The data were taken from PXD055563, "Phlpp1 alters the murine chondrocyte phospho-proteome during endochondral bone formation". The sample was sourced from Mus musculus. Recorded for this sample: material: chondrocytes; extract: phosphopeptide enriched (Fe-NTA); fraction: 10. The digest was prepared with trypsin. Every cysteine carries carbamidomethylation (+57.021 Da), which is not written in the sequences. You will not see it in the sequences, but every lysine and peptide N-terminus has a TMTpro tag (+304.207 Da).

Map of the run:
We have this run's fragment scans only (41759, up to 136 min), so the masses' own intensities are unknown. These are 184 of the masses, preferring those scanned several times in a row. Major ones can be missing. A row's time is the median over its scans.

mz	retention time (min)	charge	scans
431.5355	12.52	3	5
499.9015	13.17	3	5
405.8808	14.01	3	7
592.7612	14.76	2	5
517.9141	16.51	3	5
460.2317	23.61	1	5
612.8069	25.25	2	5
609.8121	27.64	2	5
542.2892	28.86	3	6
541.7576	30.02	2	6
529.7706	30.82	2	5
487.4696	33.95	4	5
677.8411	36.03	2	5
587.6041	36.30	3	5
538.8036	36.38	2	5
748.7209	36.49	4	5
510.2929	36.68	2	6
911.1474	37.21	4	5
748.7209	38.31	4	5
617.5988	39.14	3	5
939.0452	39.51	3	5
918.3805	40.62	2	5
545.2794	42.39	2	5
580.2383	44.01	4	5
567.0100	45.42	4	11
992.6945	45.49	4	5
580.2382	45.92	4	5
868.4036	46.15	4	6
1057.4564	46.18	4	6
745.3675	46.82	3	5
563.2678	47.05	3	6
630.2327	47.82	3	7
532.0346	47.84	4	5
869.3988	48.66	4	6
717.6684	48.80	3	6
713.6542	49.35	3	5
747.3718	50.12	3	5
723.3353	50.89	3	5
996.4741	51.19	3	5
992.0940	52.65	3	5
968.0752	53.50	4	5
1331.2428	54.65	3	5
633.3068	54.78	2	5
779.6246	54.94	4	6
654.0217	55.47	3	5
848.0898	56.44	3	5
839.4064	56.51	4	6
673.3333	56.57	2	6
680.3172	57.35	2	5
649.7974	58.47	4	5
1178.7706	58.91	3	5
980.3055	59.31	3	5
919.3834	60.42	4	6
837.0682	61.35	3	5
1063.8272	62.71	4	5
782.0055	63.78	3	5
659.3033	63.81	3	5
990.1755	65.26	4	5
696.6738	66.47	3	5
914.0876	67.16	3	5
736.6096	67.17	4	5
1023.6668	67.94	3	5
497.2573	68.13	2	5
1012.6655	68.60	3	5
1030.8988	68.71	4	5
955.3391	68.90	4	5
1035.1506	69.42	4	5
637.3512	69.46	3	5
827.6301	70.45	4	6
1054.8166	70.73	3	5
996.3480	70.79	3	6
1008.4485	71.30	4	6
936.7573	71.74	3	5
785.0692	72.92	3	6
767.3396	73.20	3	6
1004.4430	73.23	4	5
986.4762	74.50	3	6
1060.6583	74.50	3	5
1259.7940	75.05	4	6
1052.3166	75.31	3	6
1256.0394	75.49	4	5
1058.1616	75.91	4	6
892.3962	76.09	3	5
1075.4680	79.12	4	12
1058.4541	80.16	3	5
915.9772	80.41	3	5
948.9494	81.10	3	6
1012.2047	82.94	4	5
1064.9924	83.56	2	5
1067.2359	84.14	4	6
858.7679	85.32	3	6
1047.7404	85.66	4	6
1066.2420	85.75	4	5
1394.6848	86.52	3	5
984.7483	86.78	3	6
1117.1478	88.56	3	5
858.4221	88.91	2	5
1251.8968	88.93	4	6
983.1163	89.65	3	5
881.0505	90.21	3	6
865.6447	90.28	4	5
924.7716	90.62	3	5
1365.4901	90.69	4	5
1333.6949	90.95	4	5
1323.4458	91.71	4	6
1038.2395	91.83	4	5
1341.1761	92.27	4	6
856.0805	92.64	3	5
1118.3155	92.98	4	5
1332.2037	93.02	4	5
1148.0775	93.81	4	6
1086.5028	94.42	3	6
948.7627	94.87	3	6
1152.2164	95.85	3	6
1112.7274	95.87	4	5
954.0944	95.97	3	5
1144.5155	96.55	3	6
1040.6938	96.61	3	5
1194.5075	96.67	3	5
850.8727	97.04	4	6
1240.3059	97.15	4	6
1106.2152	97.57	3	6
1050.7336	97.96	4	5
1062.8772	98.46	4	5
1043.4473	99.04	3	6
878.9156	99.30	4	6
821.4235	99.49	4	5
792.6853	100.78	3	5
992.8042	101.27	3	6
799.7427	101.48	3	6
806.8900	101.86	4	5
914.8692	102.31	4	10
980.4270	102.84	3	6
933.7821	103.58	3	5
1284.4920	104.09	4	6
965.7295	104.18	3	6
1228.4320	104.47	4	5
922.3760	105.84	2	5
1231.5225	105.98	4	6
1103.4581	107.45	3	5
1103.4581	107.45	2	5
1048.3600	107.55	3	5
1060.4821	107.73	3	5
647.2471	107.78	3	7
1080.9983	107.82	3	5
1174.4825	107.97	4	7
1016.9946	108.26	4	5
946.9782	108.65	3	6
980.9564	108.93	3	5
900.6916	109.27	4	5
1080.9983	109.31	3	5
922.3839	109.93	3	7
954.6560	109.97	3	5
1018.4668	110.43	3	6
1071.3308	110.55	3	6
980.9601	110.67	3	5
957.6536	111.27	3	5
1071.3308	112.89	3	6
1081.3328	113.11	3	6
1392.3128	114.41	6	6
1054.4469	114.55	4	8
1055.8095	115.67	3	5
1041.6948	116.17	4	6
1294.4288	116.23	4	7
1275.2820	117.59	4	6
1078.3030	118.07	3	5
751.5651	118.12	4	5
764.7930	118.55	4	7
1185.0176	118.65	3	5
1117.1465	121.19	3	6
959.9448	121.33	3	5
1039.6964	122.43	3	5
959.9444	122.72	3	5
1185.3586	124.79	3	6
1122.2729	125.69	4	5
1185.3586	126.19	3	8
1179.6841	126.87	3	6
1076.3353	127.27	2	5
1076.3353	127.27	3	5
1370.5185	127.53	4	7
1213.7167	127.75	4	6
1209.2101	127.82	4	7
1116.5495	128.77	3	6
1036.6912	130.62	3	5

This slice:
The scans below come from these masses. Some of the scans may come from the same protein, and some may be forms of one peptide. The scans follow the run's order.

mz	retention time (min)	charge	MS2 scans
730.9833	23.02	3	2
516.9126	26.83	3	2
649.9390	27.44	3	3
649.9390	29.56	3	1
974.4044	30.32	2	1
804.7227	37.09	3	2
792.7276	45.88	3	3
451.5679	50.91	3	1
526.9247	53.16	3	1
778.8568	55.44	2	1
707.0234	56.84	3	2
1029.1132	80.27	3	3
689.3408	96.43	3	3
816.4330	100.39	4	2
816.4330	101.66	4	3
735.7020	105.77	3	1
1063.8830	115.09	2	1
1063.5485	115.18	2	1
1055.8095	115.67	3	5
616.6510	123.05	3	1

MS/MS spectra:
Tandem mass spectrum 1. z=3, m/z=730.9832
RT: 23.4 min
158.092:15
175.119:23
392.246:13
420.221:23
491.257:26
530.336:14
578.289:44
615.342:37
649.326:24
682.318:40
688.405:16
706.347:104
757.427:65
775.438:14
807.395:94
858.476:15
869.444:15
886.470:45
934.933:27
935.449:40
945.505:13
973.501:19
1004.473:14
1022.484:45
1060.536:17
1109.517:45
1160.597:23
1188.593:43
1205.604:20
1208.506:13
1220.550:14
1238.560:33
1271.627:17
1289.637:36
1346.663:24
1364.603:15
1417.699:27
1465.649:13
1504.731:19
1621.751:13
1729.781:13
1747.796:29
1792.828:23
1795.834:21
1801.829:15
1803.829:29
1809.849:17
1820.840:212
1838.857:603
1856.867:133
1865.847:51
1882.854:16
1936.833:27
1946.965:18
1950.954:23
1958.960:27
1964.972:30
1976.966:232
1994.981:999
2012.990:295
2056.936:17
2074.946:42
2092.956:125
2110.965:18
Fragment matches: 175.119 y1 +R, 420.221 y4 +TSG, 491.257 y5 +A, 578.289 y6 +S, 649.326 y7 +A, 706.347 y8 +G, 807.395 y9 +T, 935.449 y10 +Q, 1022.484 y11 +S, 1109.517 y12 +S, 1238.560 y13 +E, 158.092 y1-NH3, 1004.473 y11-H2O, 1220.550 y13-H2O, 1364.603 y15-H3PO4, 1465.649 y16-H3PO4, 1621.751 y17-H3PO4, 530.336 b2-H3PO4, 688.405 b4-H3PO4
Top candidate: S[+79.9663]RTGS[+79.9663]ESSQTGASATSGR (prob. 60%) or SRT[+79.9663]GS[+79.9663]ESSQTGASATSGR (prob. 15%) or S[+79.9663]RTGSES[+79.9663]SQTGASATSGR (prob. 5%)
These differ only in where the modification sits.

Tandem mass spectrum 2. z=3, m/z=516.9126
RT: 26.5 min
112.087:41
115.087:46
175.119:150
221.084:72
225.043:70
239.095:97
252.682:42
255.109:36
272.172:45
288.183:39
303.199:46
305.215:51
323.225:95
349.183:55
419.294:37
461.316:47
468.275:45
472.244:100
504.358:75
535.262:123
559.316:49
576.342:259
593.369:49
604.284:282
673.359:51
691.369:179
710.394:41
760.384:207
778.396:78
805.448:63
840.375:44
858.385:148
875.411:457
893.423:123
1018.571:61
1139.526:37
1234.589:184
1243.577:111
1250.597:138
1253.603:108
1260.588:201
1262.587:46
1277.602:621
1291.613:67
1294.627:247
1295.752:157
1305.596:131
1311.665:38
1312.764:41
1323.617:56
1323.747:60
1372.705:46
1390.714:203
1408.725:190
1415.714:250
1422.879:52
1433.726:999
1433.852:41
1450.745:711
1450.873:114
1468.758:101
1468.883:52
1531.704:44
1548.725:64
Fragment matches: 175.119 y1 +R, 349.183 y3 +SS, 535.262 y4 +W, 461.316 b1 +R, 576.342 b2 +D, 691.369 b3 +D, 604.284 y5-H3PO4, 760.384 y6-H3PO4, 875.411 y7-H3PO4, 559.316 b2-NH3, 673.359 b3-H2O, 1548.725 precursor, 112.087 immonium R-NH3, 305.215 cleaved tag
Top candidate: RDDRS[+79.9663]WSSR (prob. 99%)

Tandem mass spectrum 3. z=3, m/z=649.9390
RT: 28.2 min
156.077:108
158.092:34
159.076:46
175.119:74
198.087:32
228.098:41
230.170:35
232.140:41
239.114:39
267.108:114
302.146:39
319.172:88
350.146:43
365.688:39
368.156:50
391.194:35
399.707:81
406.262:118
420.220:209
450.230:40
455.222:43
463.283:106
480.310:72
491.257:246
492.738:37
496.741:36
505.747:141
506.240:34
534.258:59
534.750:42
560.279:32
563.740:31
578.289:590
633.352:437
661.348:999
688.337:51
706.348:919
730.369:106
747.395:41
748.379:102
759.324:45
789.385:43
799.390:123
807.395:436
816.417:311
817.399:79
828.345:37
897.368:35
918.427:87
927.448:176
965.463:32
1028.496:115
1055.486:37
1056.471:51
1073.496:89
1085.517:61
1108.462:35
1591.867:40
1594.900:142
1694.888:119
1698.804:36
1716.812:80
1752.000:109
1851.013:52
Fragment matches: 175.119 y1 +R, 232.140 y2 +G, 319.172 y3 +S, 420.220 y4 +T, 491.257 y5 +A, 578.289 y6 +S, 706.348 y8 +GA, 807.395 y9 +T, 406.262 b1 +T, 463.283 b2 +G, 759.324 b4 +S[+79.9663]E, 158.092 y1-NH3, 302.146 y3-NH3, 560.279 y6-H2O, 688.337 y8-H2O, 789.385 y9-H2O, 918.427 y10-NH3, 661.348 b4-H3PO4, 748.379 b5-H3PO4, 828.345 b5-H2O, 159.076 internal-TG
Top candidate: TGS[+79.9663]ESS[+79.9663]QTGASATSGR (prob. 95%)

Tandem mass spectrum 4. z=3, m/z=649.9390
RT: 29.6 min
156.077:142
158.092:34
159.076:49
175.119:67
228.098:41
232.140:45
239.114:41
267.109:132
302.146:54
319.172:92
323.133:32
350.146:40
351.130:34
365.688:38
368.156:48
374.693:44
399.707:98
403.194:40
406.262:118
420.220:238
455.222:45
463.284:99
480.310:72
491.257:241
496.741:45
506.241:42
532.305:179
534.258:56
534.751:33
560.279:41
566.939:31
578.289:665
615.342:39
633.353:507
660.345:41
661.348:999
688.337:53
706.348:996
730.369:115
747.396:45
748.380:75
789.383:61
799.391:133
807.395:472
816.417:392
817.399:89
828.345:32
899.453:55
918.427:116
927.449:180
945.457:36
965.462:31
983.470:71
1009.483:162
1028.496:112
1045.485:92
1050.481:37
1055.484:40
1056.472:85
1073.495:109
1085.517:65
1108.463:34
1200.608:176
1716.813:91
Same precursor as scan 3. Recurring here: that scan's y1, y2, y3, y4, y5, y6, y8 and y9.
Fragment matches: 175.119 y1 +R, 232.140 y2 +G, 319.172 y3 +S, 420.220 y4 +T, 491.257 y5 +A, 578.289 y6 +S, 706.348 y8 +GA, 807.395 y9 +T, 406.262 b1 +T, 463.284 b2 +G, 158.092 y1-NH3, 302.146 y3-NH3, 403.194 y4-NH3, 560.279 y6-H2O, 688.337 y8-H2O, 789.383 y9-H2O, 918.427 y10-NH3, 532.305 b3-H3PO4, 661.348 b4-H3PO4, 748.380 b5-H3PO4, 828.345 b5-H2O, 159.076 internal-TG
Top candidate: TGS[+79.9663]ESS[+79.9663]QTGASATSGR (prob. 95%)

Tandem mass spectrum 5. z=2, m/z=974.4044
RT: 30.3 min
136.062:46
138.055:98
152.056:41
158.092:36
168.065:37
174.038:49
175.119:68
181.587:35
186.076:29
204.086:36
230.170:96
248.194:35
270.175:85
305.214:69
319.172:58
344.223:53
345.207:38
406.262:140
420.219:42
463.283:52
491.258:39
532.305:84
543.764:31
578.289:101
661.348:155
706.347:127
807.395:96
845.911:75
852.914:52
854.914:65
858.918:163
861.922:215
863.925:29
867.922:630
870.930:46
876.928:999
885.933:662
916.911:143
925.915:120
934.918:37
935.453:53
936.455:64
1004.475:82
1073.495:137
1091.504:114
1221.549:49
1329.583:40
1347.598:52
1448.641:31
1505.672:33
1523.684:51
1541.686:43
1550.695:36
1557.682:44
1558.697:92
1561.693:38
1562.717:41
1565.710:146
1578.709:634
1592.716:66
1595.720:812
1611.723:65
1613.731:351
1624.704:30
The same neutral mass as scan 3, at another charge, but 2 min later. The peaks in common include scan 3's b2, y1, y3, y4, y5, y6, y8 and y9.
Fragment matches: 175.119 y1 +R, 319.172 y3 +SG, 420.219 y4 +T, 491.258 y5 +A, 578.289 y6 +S, 706.347 y8 +GA, 807.395 y9 +T, 935.453 y10 +Q, 406.262 b1 +T, 463.283 b2 +G, 158.092 y1-NH3, 1004.475 y11-H3PO4, 1091.504 y12-H3PO4, 532.305 b3-H3PO4, 661.348 b4-H3PO4, 305.214 cleaved tag
Top candidate: TGS[+79.9663]ESS[+79.9663]QTGASATSGR (prob. 85%) or TGS[+79.9663]ES[+79.9663]SQTGASATSGR (prob. 15%)
These differ only in where the modification sits.

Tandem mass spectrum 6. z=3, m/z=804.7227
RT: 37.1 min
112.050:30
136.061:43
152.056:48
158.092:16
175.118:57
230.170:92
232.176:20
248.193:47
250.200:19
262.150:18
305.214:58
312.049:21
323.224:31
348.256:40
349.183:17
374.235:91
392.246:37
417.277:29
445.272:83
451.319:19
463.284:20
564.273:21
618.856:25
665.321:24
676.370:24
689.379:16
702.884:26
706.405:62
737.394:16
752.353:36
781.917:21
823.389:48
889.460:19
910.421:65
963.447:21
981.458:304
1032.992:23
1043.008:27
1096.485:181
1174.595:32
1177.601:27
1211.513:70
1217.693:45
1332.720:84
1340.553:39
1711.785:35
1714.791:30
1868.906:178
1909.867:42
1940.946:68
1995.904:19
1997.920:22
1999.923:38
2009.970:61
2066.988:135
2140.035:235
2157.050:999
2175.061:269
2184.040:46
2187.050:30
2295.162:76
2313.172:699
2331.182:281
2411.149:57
Fragment matches: 175.118 y1 +R, 262.150 y2 +S, 349.183 y3 +S, 564.273 y5 +SQ, 665.321 y6 +T, 752.353 y7 +S, 823.389 y8 +A, 910.421 y9 +S, 981.458 y10 +A, 1096.485 y11 +D, 1211.513 y12 +D, 1340.553 y13 +E, 1940.946 y16 +APK, 158.092 y1-NH3, 963.447 y10-H2O, 445.272 b2-H3PO4, 702.884 b8-H3PO4 2+, 781.917 b10-H3PO4 2+, 889.460 internal-PKEDD, 305.214 cleaved tag
Top candidate: S[+79.9663]APKEDDASASTSQSSR (prob. 99%)

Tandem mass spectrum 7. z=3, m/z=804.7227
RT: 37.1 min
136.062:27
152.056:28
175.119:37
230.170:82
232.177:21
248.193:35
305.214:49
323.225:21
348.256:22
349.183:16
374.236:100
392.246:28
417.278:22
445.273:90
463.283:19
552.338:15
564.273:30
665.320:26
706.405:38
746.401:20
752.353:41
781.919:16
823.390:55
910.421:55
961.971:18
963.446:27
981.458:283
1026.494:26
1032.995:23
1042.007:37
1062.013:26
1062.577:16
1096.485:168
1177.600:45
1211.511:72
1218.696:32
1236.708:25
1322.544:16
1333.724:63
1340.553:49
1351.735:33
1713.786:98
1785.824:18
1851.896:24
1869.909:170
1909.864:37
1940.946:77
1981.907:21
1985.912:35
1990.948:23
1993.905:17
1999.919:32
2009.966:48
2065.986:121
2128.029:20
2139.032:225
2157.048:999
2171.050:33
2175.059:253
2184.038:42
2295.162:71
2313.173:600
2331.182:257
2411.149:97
The same precursor as scan 6 and at about the same time. Recurring here: that scan's y7, y8, y9, y10, y11, y12, y13 and y16.
Fragment matches: 175.119 y1 +R, 349.183 y3 +SS, 564.273 y5 +SQ, 665.320 y6 +T, 752.353 y7 +S, 823.390 y8 +A, 910.421 y9 +S, 981.458 y10 +A, 1096.485 y11 +D, 1211.511 y12 +D, 1340.553 y13 +E, 1869.909 y15 +PK, 1940.946 y16 +A, 963.446 y10-H2O, 1322.544 y13-H2O, 1851.896 y15-H2O, 961.971 y16-H2O 2+, 445.273 b2-H3PO4, 552.338 b5-H3PO4 2+, 1218.696 b6-H3PO4, 1333.724 b7-H3PO4, 746.401 b9-H3PO4 2+, 781.919 b10-H3PO4 2+, 305.214 cleaved tag
Top candidate: S[+79.9663]APKEDDASASTSQSSR (prob. 99%)

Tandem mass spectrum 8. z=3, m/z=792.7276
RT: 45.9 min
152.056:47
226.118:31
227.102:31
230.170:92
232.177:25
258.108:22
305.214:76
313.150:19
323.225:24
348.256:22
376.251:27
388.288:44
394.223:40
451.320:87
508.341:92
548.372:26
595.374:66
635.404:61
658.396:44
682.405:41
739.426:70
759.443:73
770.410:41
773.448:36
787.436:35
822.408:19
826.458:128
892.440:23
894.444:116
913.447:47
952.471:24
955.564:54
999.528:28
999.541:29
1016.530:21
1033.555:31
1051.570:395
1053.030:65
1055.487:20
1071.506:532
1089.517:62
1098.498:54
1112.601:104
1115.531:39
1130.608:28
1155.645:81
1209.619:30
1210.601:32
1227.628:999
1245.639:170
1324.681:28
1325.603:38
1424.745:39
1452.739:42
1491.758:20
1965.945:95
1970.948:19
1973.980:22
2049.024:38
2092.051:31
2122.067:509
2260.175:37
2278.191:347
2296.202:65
Fragment matches: 451.320 y1 +K, 508.341 y2 +G, 595.374 y3 +S, 682.405 y4 +S, 739.426 y5 +G, 826.458 y6 +S, 1051.570 y8 +PQ, 1491.758 y12, 376.251 b1 +A, 1325.603 b9, 1033.555 y8-H2O, 658.396 b4-H3PO4, 787.436 b5-H3PO4, 394.223 b5-H3PO4 2+, 1112.601 b8-H3PO4, 1227.628 b9-H3PO4, 1324.681 b10-H3PO4, 1452.739 b11-H3PO4, 348.256 a1, 226.118 internal-PQ, 227.102 internal-EP, 313.150 internal-PQS, 305.214 cleaved tag
Top candidate: AGS[+79.9663]REPVEDPQSGSSGK (prob. 99%)

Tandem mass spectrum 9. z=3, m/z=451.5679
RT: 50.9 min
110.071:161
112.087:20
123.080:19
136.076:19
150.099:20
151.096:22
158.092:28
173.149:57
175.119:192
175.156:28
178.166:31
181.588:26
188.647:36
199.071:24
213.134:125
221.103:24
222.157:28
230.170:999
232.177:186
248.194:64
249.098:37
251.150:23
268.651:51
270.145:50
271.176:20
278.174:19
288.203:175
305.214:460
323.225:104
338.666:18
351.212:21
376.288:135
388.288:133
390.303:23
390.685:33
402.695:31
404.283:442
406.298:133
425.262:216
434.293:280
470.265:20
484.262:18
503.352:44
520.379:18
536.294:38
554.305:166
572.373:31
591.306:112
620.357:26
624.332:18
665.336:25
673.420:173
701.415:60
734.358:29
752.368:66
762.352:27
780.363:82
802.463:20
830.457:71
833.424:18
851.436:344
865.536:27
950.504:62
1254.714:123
Fragment matches: 175.119 y1 +R, 288.203 y2 +L, 425.262 y3 +H, 213.134 y3 2+, 554.305 y4 +E, 404.283 b1 +V, 503.352 b2 +V, 158.092 y1-NH3, 271.176 y2-NH3, 536.294 y4-H2O, 268.651 y4-H2O 2+, 665.336 y5-H2O, 752.368 y6-H3PO4, 851.436 y7-H3PO4, 572.373 b3-H3PO4, 701.415 b4-H3PO4, 830.457 b5-H3PO4, 484.262 b6-H3PO4 2+, 376.288 a1, 110.071 immonium H, 112.087 immonium R-NH3, 305.214 cleaved tag
Top candidate: VVS[+79.9663]EEHLR (prob. 99%)

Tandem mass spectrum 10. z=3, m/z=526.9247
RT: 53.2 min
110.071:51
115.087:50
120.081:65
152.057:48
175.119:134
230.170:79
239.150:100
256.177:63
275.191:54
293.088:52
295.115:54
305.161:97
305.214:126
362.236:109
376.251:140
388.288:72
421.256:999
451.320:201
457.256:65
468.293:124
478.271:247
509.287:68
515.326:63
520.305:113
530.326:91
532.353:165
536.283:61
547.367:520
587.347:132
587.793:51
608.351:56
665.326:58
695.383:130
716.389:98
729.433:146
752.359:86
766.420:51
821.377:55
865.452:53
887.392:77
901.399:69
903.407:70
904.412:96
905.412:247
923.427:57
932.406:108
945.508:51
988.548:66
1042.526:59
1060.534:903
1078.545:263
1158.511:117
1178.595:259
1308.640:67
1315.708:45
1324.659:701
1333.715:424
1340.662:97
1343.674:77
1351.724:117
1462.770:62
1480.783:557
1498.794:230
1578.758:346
Fragment matches: nothing assigned
Top candidate: no confident match

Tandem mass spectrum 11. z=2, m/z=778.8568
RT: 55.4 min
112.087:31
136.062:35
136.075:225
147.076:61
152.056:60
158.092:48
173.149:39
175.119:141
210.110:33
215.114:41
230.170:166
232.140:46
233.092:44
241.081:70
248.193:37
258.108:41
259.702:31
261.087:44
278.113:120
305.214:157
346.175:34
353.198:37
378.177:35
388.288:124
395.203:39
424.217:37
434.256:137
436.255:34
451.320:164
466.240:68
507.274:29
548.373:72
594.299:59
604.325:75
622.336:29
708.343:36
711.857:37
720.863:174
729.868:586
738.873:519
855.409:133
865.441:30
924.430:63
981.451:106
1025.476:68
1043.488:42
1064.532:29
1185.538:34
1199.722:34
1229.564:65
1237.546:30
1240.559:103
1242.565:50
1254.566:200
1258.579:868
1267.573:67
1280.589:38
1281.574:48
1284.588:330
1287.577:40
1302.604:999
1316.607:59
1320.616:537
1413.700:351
Fragment matches: 175.119 y1 +R, 232.140 y2 +G, 395.203 y3 +Y, 466.240 y4 +A, 594.299 y5 +Q, 708.343 y6 +N, 855.409 y7 +F, 434.256 b1 +E, 158.092 y1-NH3, 215.114 y2-NH3, 378.177 y3-NH3, 924.430 y8-H3PO4, 1025.476 y9-H3PO4, 604.325 b3-H3PO4, 865.441 b5-H3PO4, 1064.532 b7-H3PO4, 729.868 precursor-H3PO4 2+, 112.087 immonium R-NH3, 136.075 immonium Y, 305.214 cleaved tag
Top candidate: ETS[+79.9663]FNQAYGR (prob. 90%) or ET[+79.9663]SFNQAYGR (prob. 5%)
These differ only in where the modification sits.

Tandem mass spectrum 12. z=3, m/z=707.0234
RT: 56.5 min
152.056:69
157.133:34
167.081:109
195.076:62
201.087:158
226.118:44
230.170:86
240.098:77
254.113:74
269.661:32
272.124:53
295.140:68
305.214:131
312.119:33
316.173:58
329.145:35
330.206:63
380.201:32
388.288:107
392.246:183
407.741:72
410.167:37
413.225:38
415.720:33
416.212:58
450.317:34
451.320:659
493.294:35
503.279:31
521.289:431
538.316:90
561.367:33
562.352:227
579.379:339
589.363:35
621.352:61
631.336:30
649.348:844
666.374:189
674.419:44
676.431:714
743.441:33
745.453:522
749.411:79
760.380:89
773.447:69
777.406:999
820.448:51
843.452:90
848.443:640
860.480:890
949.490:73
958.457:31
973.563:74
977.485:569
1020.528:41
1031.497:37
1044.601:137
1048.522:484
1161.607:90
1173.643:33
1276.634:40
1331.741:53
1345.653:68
Fragment matches: 451.320 y1 +K, 579.379 y2 +Q, 676.431 y3 +P, 958.457 y5 +DS[+79.9663], 392.246 b1 +S, 521.289 b2 +E, 649.348 b3 +Q, 777.406 b4 +Q, 848.443 b5 +A, 977.485 b6 +E, 1048.522 b7 +A, 1161.607 b8 +L, 1276.634 b9 +D, 561.367 y2-H2O, 562.352 y2-NH3, 330.206 y3-NH3 2+, 745.453 y4-H3PO4, 860.480 y5-H3PO4, 973.563 y6-H3PO4, 1044.601 y7-H3PO4, 1173.643 y8-H3PO4, 503.279 b2-H2O, 631.336 b3-H2O, 760.380 b4-NH3, 1031.497 b7-NH3, 1345.653 b10-H3PO4, 493.294 a2, 621.352 a3, 749.411 a4, 820.448 a5, 949.490 a6, 1020.528 a7, 201.087 internal-AE, 226.118 internal-PQ, 254.113 internal-AEA-H2O, 272.124 internal-AEA, 329.145 internal-QAE, 305.214 cleaved tag
Top candidate: SEQQAEALDS[+79.9663]PQK (prob. 99%)

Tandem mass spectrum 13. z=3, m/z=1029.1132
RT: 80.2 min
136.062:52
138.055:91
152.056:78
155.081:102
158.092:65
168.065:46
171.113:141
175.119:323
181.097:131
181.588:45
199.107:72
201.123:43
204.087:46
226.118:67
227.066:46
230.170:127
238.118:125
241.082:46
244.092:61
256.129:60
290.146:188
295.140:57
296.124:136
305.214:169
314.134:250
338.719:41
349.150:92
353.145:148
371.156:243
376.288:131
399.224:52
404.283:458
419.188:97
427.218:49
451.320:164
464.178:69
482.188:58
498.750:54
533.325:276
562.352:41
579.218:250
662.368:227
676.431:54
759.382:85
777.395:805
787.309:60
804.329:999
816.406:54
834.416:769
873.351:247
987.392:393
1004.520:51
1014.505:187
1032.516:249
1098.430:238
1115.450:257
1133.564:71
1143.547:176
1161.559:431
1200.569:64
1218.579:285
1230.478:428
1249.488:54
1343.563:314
Fragment matches: 175.119 y1 +R, 290.146 y2 +D, 419.188 y3 +E, 579.218 y4 +C, 804.329 y6 +PQ, 404.283 b1 +V, 533.325 b2 +E, 662.368 b3 +E, 777.395 b4 +D, 834.416 b5 +G, 1032.516 b7 +PT, 1161.559 b8 +E, 1218.579 b9 +G, 158.092 y1-NH3, 787.309 y6-NH3, 873.351 y7-H3PO4, 987.392 y8-H3PO4, 1115.450 y9-H3PO4, 1230.478 y10-H3PO4, 1343.563 y11-H3PO4, 759.382 b4-H2O, 816.406 b5-H2O, 1014.505 b7-H2O, 1143.547 b8-H2O, 1200.569 b9-H2O, 376.288 a1, 1004.520 a7, 1133.564 a8, 155.081 internal-GP, 171.113 internal-PT-CO, 181.097 internal-PT-H2O, 199.107 internal-PT, 226.118 internal-PQ, 238.118 internal-GPT-H2O, 244.092 internal-DQ, 256.129 internal-GPT, 296.124 internal-PTD-H2O, 314.134 internal-PTD, 371.156 internal-DGPT, 427.218 internal-PTDI, 305.214 cleaved tag
Top candidate: VEEDGPTEGPTDILDQNS[+79.9663]PQCEDR (prob. 99%)

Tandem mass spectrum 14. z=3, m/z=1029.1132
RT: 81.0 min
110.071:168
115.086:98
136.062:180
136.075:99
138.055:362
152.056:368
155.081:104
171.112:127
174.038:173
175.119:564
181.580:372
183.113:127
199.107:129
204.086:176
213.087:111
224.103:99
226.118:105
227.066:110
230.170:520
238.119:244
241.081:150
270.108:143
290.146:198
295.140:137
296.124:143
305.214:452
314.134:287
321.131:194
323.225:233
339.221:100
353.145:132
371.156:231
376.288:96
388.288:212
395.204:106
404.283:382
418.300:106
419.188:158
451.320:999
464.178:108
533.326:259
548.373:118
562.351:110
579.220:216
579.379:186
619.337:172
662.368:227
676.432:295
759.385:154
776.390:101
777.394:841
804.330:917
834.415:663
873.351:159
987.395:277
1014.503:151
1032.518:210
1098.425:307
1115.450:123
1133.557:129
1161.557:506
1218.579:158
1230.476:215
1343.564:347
The same precursor as scan 13. Recurring here: that scan's b7, b8, b9, y1, y2, y3, y4 and y6.
Fragment matches: 175.119 y1 +R, 290.146 y2 +D, 419.188 y3 +E, 579.220 y4 +C, 804.330 y6 +PQ, 404.283 b1 +V, 533.326 b2 +E, 662.368 b3 +E, 777.394 b4 +D, 834.415 b5 +G, 1032.518 b7 +PT, 1161.557 b8 +E, 1218.579 b9 +G, 873.351 y7-H3PO4, 987.395 y8-H3PO4, 1115.450 y9-H3PO4, 1230.476 y10-H3PO4, 1343.564 y11-H3PO4, 759.385 b4-H2O, 1014.503 b7-H2O, 376.288 a1, 1133.557 a8, 155.081 internal-GP, 171.112 internal-PT-CO, 199.107 internal-PT, 226.118 internal-PQ, 270.108 internal-DGP, 296.124 internal-PTD-H2O, 314.134 internal-PTD, 371.156 internal-DGPT, 305.214 cleaved tag
Top candidate: VEEDGPTEGPTDILDQNS[+79.9663]PQCEDR (prob. 99%)

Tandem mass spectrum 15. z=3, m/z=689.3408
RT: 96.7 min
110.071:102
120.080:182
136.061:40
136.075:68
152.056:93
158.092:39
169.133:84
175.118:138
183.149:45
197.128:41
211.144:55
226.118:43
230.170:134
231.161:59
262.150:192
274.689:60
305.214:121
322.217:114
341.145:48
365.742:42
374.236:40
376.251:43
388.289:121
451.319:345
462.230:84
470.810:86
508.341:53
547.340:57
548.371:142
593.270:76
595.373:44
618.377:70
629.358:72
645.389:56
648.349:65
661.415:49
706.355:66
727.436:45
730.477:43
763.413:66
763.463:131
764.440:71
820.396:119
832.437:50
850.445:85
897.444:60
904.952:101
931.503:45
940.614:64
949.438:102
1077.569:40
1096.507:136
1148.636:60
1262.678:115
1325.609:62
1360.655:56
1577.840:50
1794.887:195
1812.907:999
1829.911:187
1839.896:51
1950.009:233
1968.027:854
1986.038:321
Fragment matches: 175.118 y1 +R, 262.150 y2 +S, 462.230 y4 +AE, 593.270 y5 +M, 706.355 y6 +L, 820.396 y7 +N, 949.438 y8 +E, 1096.507 y9 +F, 1325.609 y11 +TQ, 231.161 b1 2+ +R, 1360.655 b8, 158.092 y1-NH3, 322.217 b3-H3PO4 2+, 1148.636 b7-H3PO4, 1262.678 b8-H3PO4, 1577.840 b11-H3PO4, 120.080 immonium F, 305.214 cleaved tag
Top candidate: RLS[+79.9663]TQFENLMAESR (prob. 98%)

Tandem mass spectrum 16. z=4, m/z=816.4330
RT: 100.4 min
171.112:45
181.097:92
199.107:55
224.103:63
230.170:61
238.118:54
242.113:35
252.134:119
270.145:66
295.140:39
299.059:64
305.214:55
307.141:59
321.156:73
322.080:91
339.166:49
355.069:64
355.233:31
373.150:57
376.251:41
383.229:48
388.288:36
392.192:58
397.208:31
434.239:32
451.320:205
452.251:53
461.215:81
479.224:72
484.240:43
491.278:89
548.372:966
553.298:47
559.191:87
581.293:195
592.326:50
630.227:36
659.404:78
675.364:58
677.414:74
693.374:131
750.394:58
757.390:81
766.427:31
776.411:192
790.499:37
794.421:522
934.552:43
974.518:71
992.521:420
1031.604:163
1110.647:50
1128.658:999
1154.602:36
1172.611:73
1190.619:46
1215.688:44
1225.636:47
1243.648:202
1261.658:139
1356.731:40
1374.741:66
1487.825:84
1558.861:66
Fragment matches: 451.320 y1 +K, 548.372 y2 +P, 677.414 y3 +E, 790.499 y4 +L, 934.552 y6 +GS, 1031.604 y7 +P, 1128.658 y8 +P, 1215.688 y9 +S, 376.251 b1 +A, 491.278 b2 +D, 592.326 b3 +T, 693.374 b4 +T, 794.421 b5 +T, 992.521 b7 +PT, 1190.619 b9 +PT, 1261.658 b10 +A, 1374.741 b11 +I, 1487.825 b12 +L, 1558.861 b13 +A, 659.404 y3-H2O, 1110.647 y8-H2O, 675.364 b4-H2O, 776.411 b5-H2O, 974.518 b7-H2O, 1172.611 b9-H2O, 1243.648 b10-H2O, 1356.731 b11-H2O, 766.427 a5, 171.112 internal-TP-CO, 181.097 internal-TP-H2O, 199.107 internal-TP, 224.103 internal-PGS-H2O, 242.113 internal-PGS, 252.134 internal-PPG, 270.145 internal-PTA, 322.080 internal-PGS[+79.9663], 339.166 internal-SPPG, 383.229 internal-PTAI, 397.208 internal-TPTP, 452.251 internal-PPGSL, 484.240 internal-PGSLE, 581.293 internal-PPGSLE, 305.214 cleaved tag
Top candidate: ADTTTPTPTAILAPGS[+79.9663]PASPPGSLEPK (prob. 95%)

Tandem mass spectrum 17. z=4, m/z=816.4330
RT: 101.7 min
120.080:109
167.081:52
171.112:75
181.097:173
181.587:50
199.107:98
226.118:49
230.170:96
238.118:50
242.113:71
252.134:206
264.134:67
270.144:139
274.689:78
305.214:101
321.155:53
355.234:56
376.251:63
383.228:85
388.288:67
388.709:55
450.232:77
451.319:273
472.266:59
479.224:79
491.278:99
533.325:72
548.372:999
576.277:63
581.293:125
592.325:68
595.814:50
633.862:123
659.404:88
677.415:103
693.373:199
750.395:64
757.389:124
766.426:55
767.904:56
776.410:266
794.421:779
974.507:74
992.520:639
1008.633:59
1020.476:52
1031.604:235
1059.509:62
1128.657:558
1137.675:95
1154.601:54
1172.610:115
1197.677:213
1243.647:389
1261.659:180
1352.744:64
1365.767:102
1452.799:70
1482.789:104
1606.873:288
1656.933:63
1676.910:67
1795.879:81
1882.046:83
Same precursor as scan 16. A modification may sit on another residue here, which would move the fragments between the two sites. The peaks in common include that scan's b5, b7, b10, y1, y2, y3, y7 and y8.
Fragment matches: 451.319 y1 +K, 548.372 y2 +P, 274.689 y2 2+, 677.415 y3 +E, 1031.604 y7, 1128.657 y8 +P, 376.251 b1 +A, 491.278 b2 +D, 592.325 b3 +T, 693.373 b4 +T, 794.421 b5 +T, 992.520 b7 +PT, 1261.659 b10 +PTA, 659.404 y3-H2O, 1197.677 y9-H3PO4, 1365.767 y11-H3PO4, 1452.799 y12-H3PO4, 1606.873 y14-H3PO4, 776.410 b5-H2O, 974.507 b7-H2O, 1172.610 b9-H2O, 1243.647 b10-H2O, 766.426 a5, 171.112 internal-TP-CO, 181.097 internal-TP-H2O, 199.107 internal-TP, 226.118 internal-APG, 242.113 internal-PGS, 252.134 internal-PPG, 270.144 internal-PTA, 383.228 internal-PTAI, 581.293 internal-PPGSLE, 305.214 cleaved tag
Top candidate: ADTTTPTPTAILAPGSPAS[+79.9663]PPGSLEPK (prob. 85%) or ADTTTPTPTAILAPGS[+79.9663]PASPPGSLEPK (prob. 15%)
These differ only in where the modification sits.

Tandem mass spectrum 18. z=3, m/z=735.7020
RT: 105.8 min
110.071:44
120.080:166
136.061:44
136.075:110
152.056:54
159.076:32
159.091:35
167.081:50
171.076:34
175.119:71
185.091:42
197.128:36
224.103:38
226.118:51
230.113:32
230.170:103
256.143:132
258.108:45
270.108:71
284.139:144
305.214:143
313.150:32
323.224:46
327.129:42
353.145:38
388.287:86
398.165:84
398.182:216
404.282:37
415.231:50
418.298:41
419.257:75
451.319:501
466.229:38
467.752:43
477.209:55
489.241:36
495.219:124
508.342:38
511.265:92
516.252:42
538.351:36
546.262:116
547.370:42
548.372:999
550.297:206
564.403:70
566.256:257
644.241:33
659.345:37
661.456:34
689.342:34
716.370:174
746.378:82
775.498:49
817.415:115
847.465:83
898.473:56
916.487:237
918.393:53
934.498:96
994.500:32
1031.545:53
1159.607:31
Fragment matches: 175.119 y1 +R, 644.241 y6, 419.257 b1 +N, 550.297 b2 +M, 847.465 b5 +PSL, 934.498 b6 +S, 489.241 y5-H3PO4, 546.262 y6-H3PO4, 659.345 y7-H3PO4, 746.378 y8-H3PO4, 817.415 y9-H3PO4, 1031.545 y11-H3PO4, 716.370 b4-H2O, 916.487 b6-H2O, 1159.607 b9-H2O, 230.113 internal-SAA, 305.214 cleaved tag
Top candidate: NMPSLSAATLASLGGTS[+79.9663]SR (prob. 40%) or NMPSLSAATLASLGGTSS[+79.9663]R (prob. 35%) or NMPSLSAATLASLGGT[+79.9663]SSR (prob. 20%)
These differ only in where the modification sits.

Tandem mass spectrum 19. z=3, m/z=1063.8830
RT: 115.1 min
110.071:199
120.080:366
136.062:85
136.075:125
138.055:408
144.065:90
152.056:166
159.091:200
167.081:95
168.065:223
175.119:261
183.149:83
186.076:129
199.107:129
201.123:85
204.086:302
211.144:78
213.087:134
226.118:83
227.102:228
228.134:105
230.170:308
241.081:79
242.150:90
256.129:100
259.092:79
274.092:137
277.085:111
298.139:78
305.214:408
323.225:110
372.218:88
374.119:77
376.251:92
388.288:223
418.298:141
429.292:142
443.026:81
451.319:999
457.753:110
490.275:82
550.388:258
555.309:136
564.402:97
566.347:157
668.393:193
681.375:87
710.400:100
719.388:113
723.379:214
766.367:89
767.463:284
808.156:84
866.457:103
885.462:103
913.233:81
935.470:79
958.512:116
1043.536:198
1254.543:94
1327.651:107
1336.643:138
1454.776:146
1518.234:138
Fragment matches: 451.319 y1 +K, 566.347 y2 +D, 710.400 y4 +GS, 958.512 y6 +FT, 1454.776 y11, 555.309 b2 +YS, 668.393 b3 +L, 767.463 b4 +V, 1043.536 b6 +M[+15.9949]E, 256.129 internal-PTG, 120.080 immonium F, 136.075 immonium Y, 305.214 cleaved tag
Top candidate: YSLVM[+15.9949]EADSGTFLPTGLQFTGSDK at M+1 (prob. 90%)

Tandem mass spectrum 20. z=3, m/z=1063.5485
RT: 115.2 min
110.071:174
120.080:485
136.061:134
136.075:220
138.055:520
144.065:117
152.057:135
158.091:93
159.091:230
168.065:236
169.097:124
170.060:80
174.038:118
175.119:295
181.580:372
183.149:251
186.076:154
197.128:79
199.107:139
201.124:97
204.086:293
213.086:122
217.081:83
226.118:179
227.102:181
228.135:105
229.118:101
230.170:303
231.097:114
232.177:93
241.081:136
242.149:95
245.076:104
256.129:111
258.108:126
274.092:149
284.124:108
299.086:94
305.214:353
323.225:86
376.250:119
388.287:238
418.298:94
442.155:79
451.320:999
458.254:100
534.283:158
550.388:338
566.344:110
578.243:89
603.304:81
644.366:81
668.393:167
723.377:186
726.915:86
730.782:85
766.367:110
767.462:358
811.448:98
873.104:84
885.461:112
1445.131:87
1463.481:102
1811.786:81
Fragment matches: 451.320 y1 +K, 566.344 y2 +D, 811.448 y5 +TGS, 668.393 b3 +YSL, 767.462 b4 +V, 256.129 internal-PTG, 120.080 immonium F, 136.075 immonium Y, 305.214 cleaved tag
Top candidate: YSLVM[+15.9949]EADSGTFLPTGLQFTGSDK (prob. 60%)

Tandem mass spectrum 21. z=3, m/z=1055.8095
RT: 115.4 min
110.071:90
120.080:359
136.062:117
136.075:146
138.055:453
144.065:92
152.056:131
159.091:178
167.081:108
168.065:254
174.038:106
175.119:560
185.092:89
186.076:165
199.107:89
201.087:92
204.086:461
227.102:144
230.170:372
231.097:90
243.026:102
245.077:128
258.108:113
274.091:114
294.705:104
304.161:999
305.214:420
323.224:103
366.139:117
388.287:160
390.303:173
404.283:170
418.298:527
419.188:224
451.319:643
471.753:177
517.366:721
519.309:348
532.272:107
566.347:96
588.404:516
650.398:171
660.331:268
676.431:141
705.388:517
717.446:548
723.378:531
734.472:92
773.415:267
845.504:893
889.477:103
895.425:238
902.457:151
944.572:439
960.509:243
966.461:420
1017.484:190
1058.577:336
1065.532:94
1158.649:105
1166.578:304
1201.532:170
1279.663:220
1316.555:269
Fragment matches: 175.119 y1 +R, 304.161 y2 +E, 419.188 y3 +D, 532.272 y4 +I, 660.331 y5 +Q, 773.415 y6 +L, 902.457 y7 +E, 1017.484 y8 +D, 418.298 b1 +L, 517.366 b2 +V, 588.404 b3 +A, 717.446 b4 +E, 845.504 b5 +Q, 944.572 b6 +V, 1201.532 y10-H3PO4, 1316.555 y11-H3PO4, 1058.577 b7-NH3, 390.303 a1, 201.087 internal-AE, 245.077 internal-DE, 258.108 internal-EQ, 120.080 immonium F, 305.214 cleaved tag
Top candidate: LVAEQVMGDEFDLDS[+79.9663]DDELQIDER (prob. 99%)

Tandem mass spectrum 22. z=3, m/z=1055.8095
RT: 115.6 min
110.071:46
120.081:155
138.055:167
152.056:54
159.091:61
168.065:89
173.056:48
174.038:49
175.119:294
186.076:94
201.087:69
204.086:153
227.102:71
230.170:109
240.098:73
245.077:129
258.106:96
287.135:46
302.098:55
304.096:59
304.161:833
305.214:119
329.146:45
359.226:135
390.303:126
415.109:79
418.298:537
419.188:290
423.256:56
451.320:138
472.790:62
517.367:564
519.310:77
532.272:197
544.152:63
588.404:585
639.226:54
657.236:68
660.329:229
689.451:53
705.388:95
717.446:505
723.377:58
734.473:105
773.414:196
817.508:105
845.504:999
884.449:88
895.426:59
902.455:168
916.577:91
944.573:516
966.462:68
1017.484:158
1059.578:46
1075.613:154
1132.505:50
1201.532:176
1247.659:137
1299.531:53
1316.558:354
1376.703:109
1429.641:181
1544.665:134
The same precursor as scan 21 and at about the same time. Shared peaks include that scan's y1, y2, y3, y4, y5, y6, y7 and y8.
Fragment matches: 175.119 y1 +R, 304.161 y2 +E, 419.188 y3 +D, 532.272 y4 +I, 660.329 y5 +Q, 773.414 y6 +L, 902.455 y7 +E, 1017.484 y8 +D, 1132.505 y9 +D, 418.298 b1 +L, 517.367 b2 +V, 588.404 b3 +A, 717.446 b4 +E, 845.504 b5 +Q, 944.573 b6 +V, 1075.613 b7 +M, 1247.659 b9 +GD, 1376.703 b10 +E, 287.135 y2-NH3, 884.449 y7-H2O, 1201.532 y10-H3PO4, 1316.558 y11-H3PO4, 1429.641 y12-H3PO4, 1544.665 y13-H3PO4, 390.303 a1, 689.451 a4, 817.508 a5, 916.577 a6, 173.056 internal-GD, 201.087 internal-AE, 240.098 internal-EQ-H2O, 245.077 internal-DE, 258.106 internal-EQ, 302.098 internal-GDE, 304.096 internal-MGD, 329.146 internal-AEQ, 120.081 immonium F, 305.214 cleaved tag
Top candidate: LVAEQVMGDEFDLDS[+79.9663]DDELQIDER (prob. 99%)

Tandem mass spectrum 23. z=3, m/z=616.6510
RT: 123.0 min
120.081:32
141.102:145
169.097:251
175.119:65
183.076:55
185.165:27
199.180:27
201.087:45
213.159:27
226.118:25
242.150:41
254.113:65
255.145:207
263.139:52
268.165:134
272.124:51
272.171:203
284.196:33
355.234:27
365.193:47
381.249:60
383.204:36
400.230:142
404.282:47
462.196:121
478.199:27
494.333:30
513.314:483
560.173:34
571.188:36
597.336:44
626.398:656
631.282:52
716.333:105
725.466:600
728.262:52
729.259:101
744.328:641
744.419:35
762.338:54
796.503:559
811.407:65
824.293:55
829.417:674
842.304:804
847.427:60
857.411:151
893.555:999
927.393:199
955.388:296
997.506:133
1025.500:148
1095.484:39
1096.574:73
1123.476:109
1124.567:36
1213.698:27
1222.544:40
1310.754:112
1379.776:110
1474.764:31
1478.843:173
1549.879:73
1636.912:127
Fragment matches: nothing assigned
Top candidate: unidentified

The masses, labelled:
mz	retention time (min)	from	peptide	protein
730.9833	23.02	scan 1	S[+79.9663]RTGS[+79.9663]ESSQTGASATSGR (site uncertain)	Eif4b
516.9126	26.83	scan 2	RDDRS[+79.9663]WSSR	Eif4b
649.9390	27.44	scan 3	TGS[+79.9663]ESS[+79.9663]QTGASATSGR	Eif4b
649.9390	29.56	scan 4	TGS[+79.9663]ESS[+79.9663]QTGASATSGR	Eif4b
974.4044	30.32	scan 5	TGS[+79.9663]ESS[+79.9663]QTGASATSGR (site uncertain)	Eif4b
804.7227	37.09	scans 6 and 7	S[+79.9663]APKEDDASASTSQSSR	Eif4b
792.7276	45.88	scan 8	AGS[+79.9663]REPVEDPQSGSSGK	Lrrfip1
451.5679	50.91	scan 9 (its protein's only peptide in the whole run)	VVS[+79.9663]EEHLR	Chic1 (rests on one peptide)
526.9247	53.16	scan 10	no label	-
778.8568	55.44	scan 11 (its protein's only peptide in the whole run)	ETS[+79.9663]FNQAYGR (site uncertain)	Mtor (rests on one peptide)
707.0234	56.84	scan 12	SEQQAEALDS[+79.9663]PQK	Lrrfip1
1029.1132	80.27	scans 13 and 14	VEEDGPTEGPTDILDQNS[+79.9663]PQCEDR	Lrrfip1
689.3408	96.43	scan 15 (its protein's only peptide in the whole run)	RLS[+79.9663]TQFENLMAESR	Sync (rests on one peptide)
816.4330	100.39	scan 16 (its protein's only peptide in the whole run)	ADTTTPTPTAILAPGS[+79.9663]PASPPGSLEPK	Brd2 (rests on one peptide)
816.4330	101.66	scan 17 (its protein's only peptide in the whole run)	ADTTTPTPTAILAPGSPAS[+79.9663]PPGSLEPK (site uncertain)	Brd2 (rests on one peptide)
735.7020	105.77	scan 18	NMPSLSAATLASLGGTS[+79.9663]SR (site uncertain)	Lrrfip1
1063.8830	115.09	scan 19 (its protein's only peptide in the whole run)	YSLVM[+15.9949]EADSGTFLPTGLQFTGSDK at M+1	Cpq (rests on one peptide)
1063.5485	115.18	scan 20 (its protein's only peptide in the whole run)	YSLVM[+15.9949]EADSGTFLPTGLQFTGSDK (uncertain)	Cpq, if the peptide is right (rests on one peptide)
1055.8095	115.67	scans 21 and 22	LVAEQVMGDEFDLDS[+79.9663]DDELQIDER	Phf8
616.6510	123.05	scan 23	no label	-

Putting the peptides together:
- Scans 1, 2, 3, 4, 5, 6 and 7: 4 peptides of Eukaryotic translation initiation factor 4B (Eif4b, Q8BGD9). These scans cover residues 305-313, 340-356 and 418-435 of its 611 residues.
- Scans 8, 12, 13, 14 and 18: 4 peptides of Leucine-rich repeat flightless-interacting protein 1 (Lrrfip1, Q3UZ39). These scans cover residues 67-85, 538-550, 612-628 and 632-655 of its 729 residues.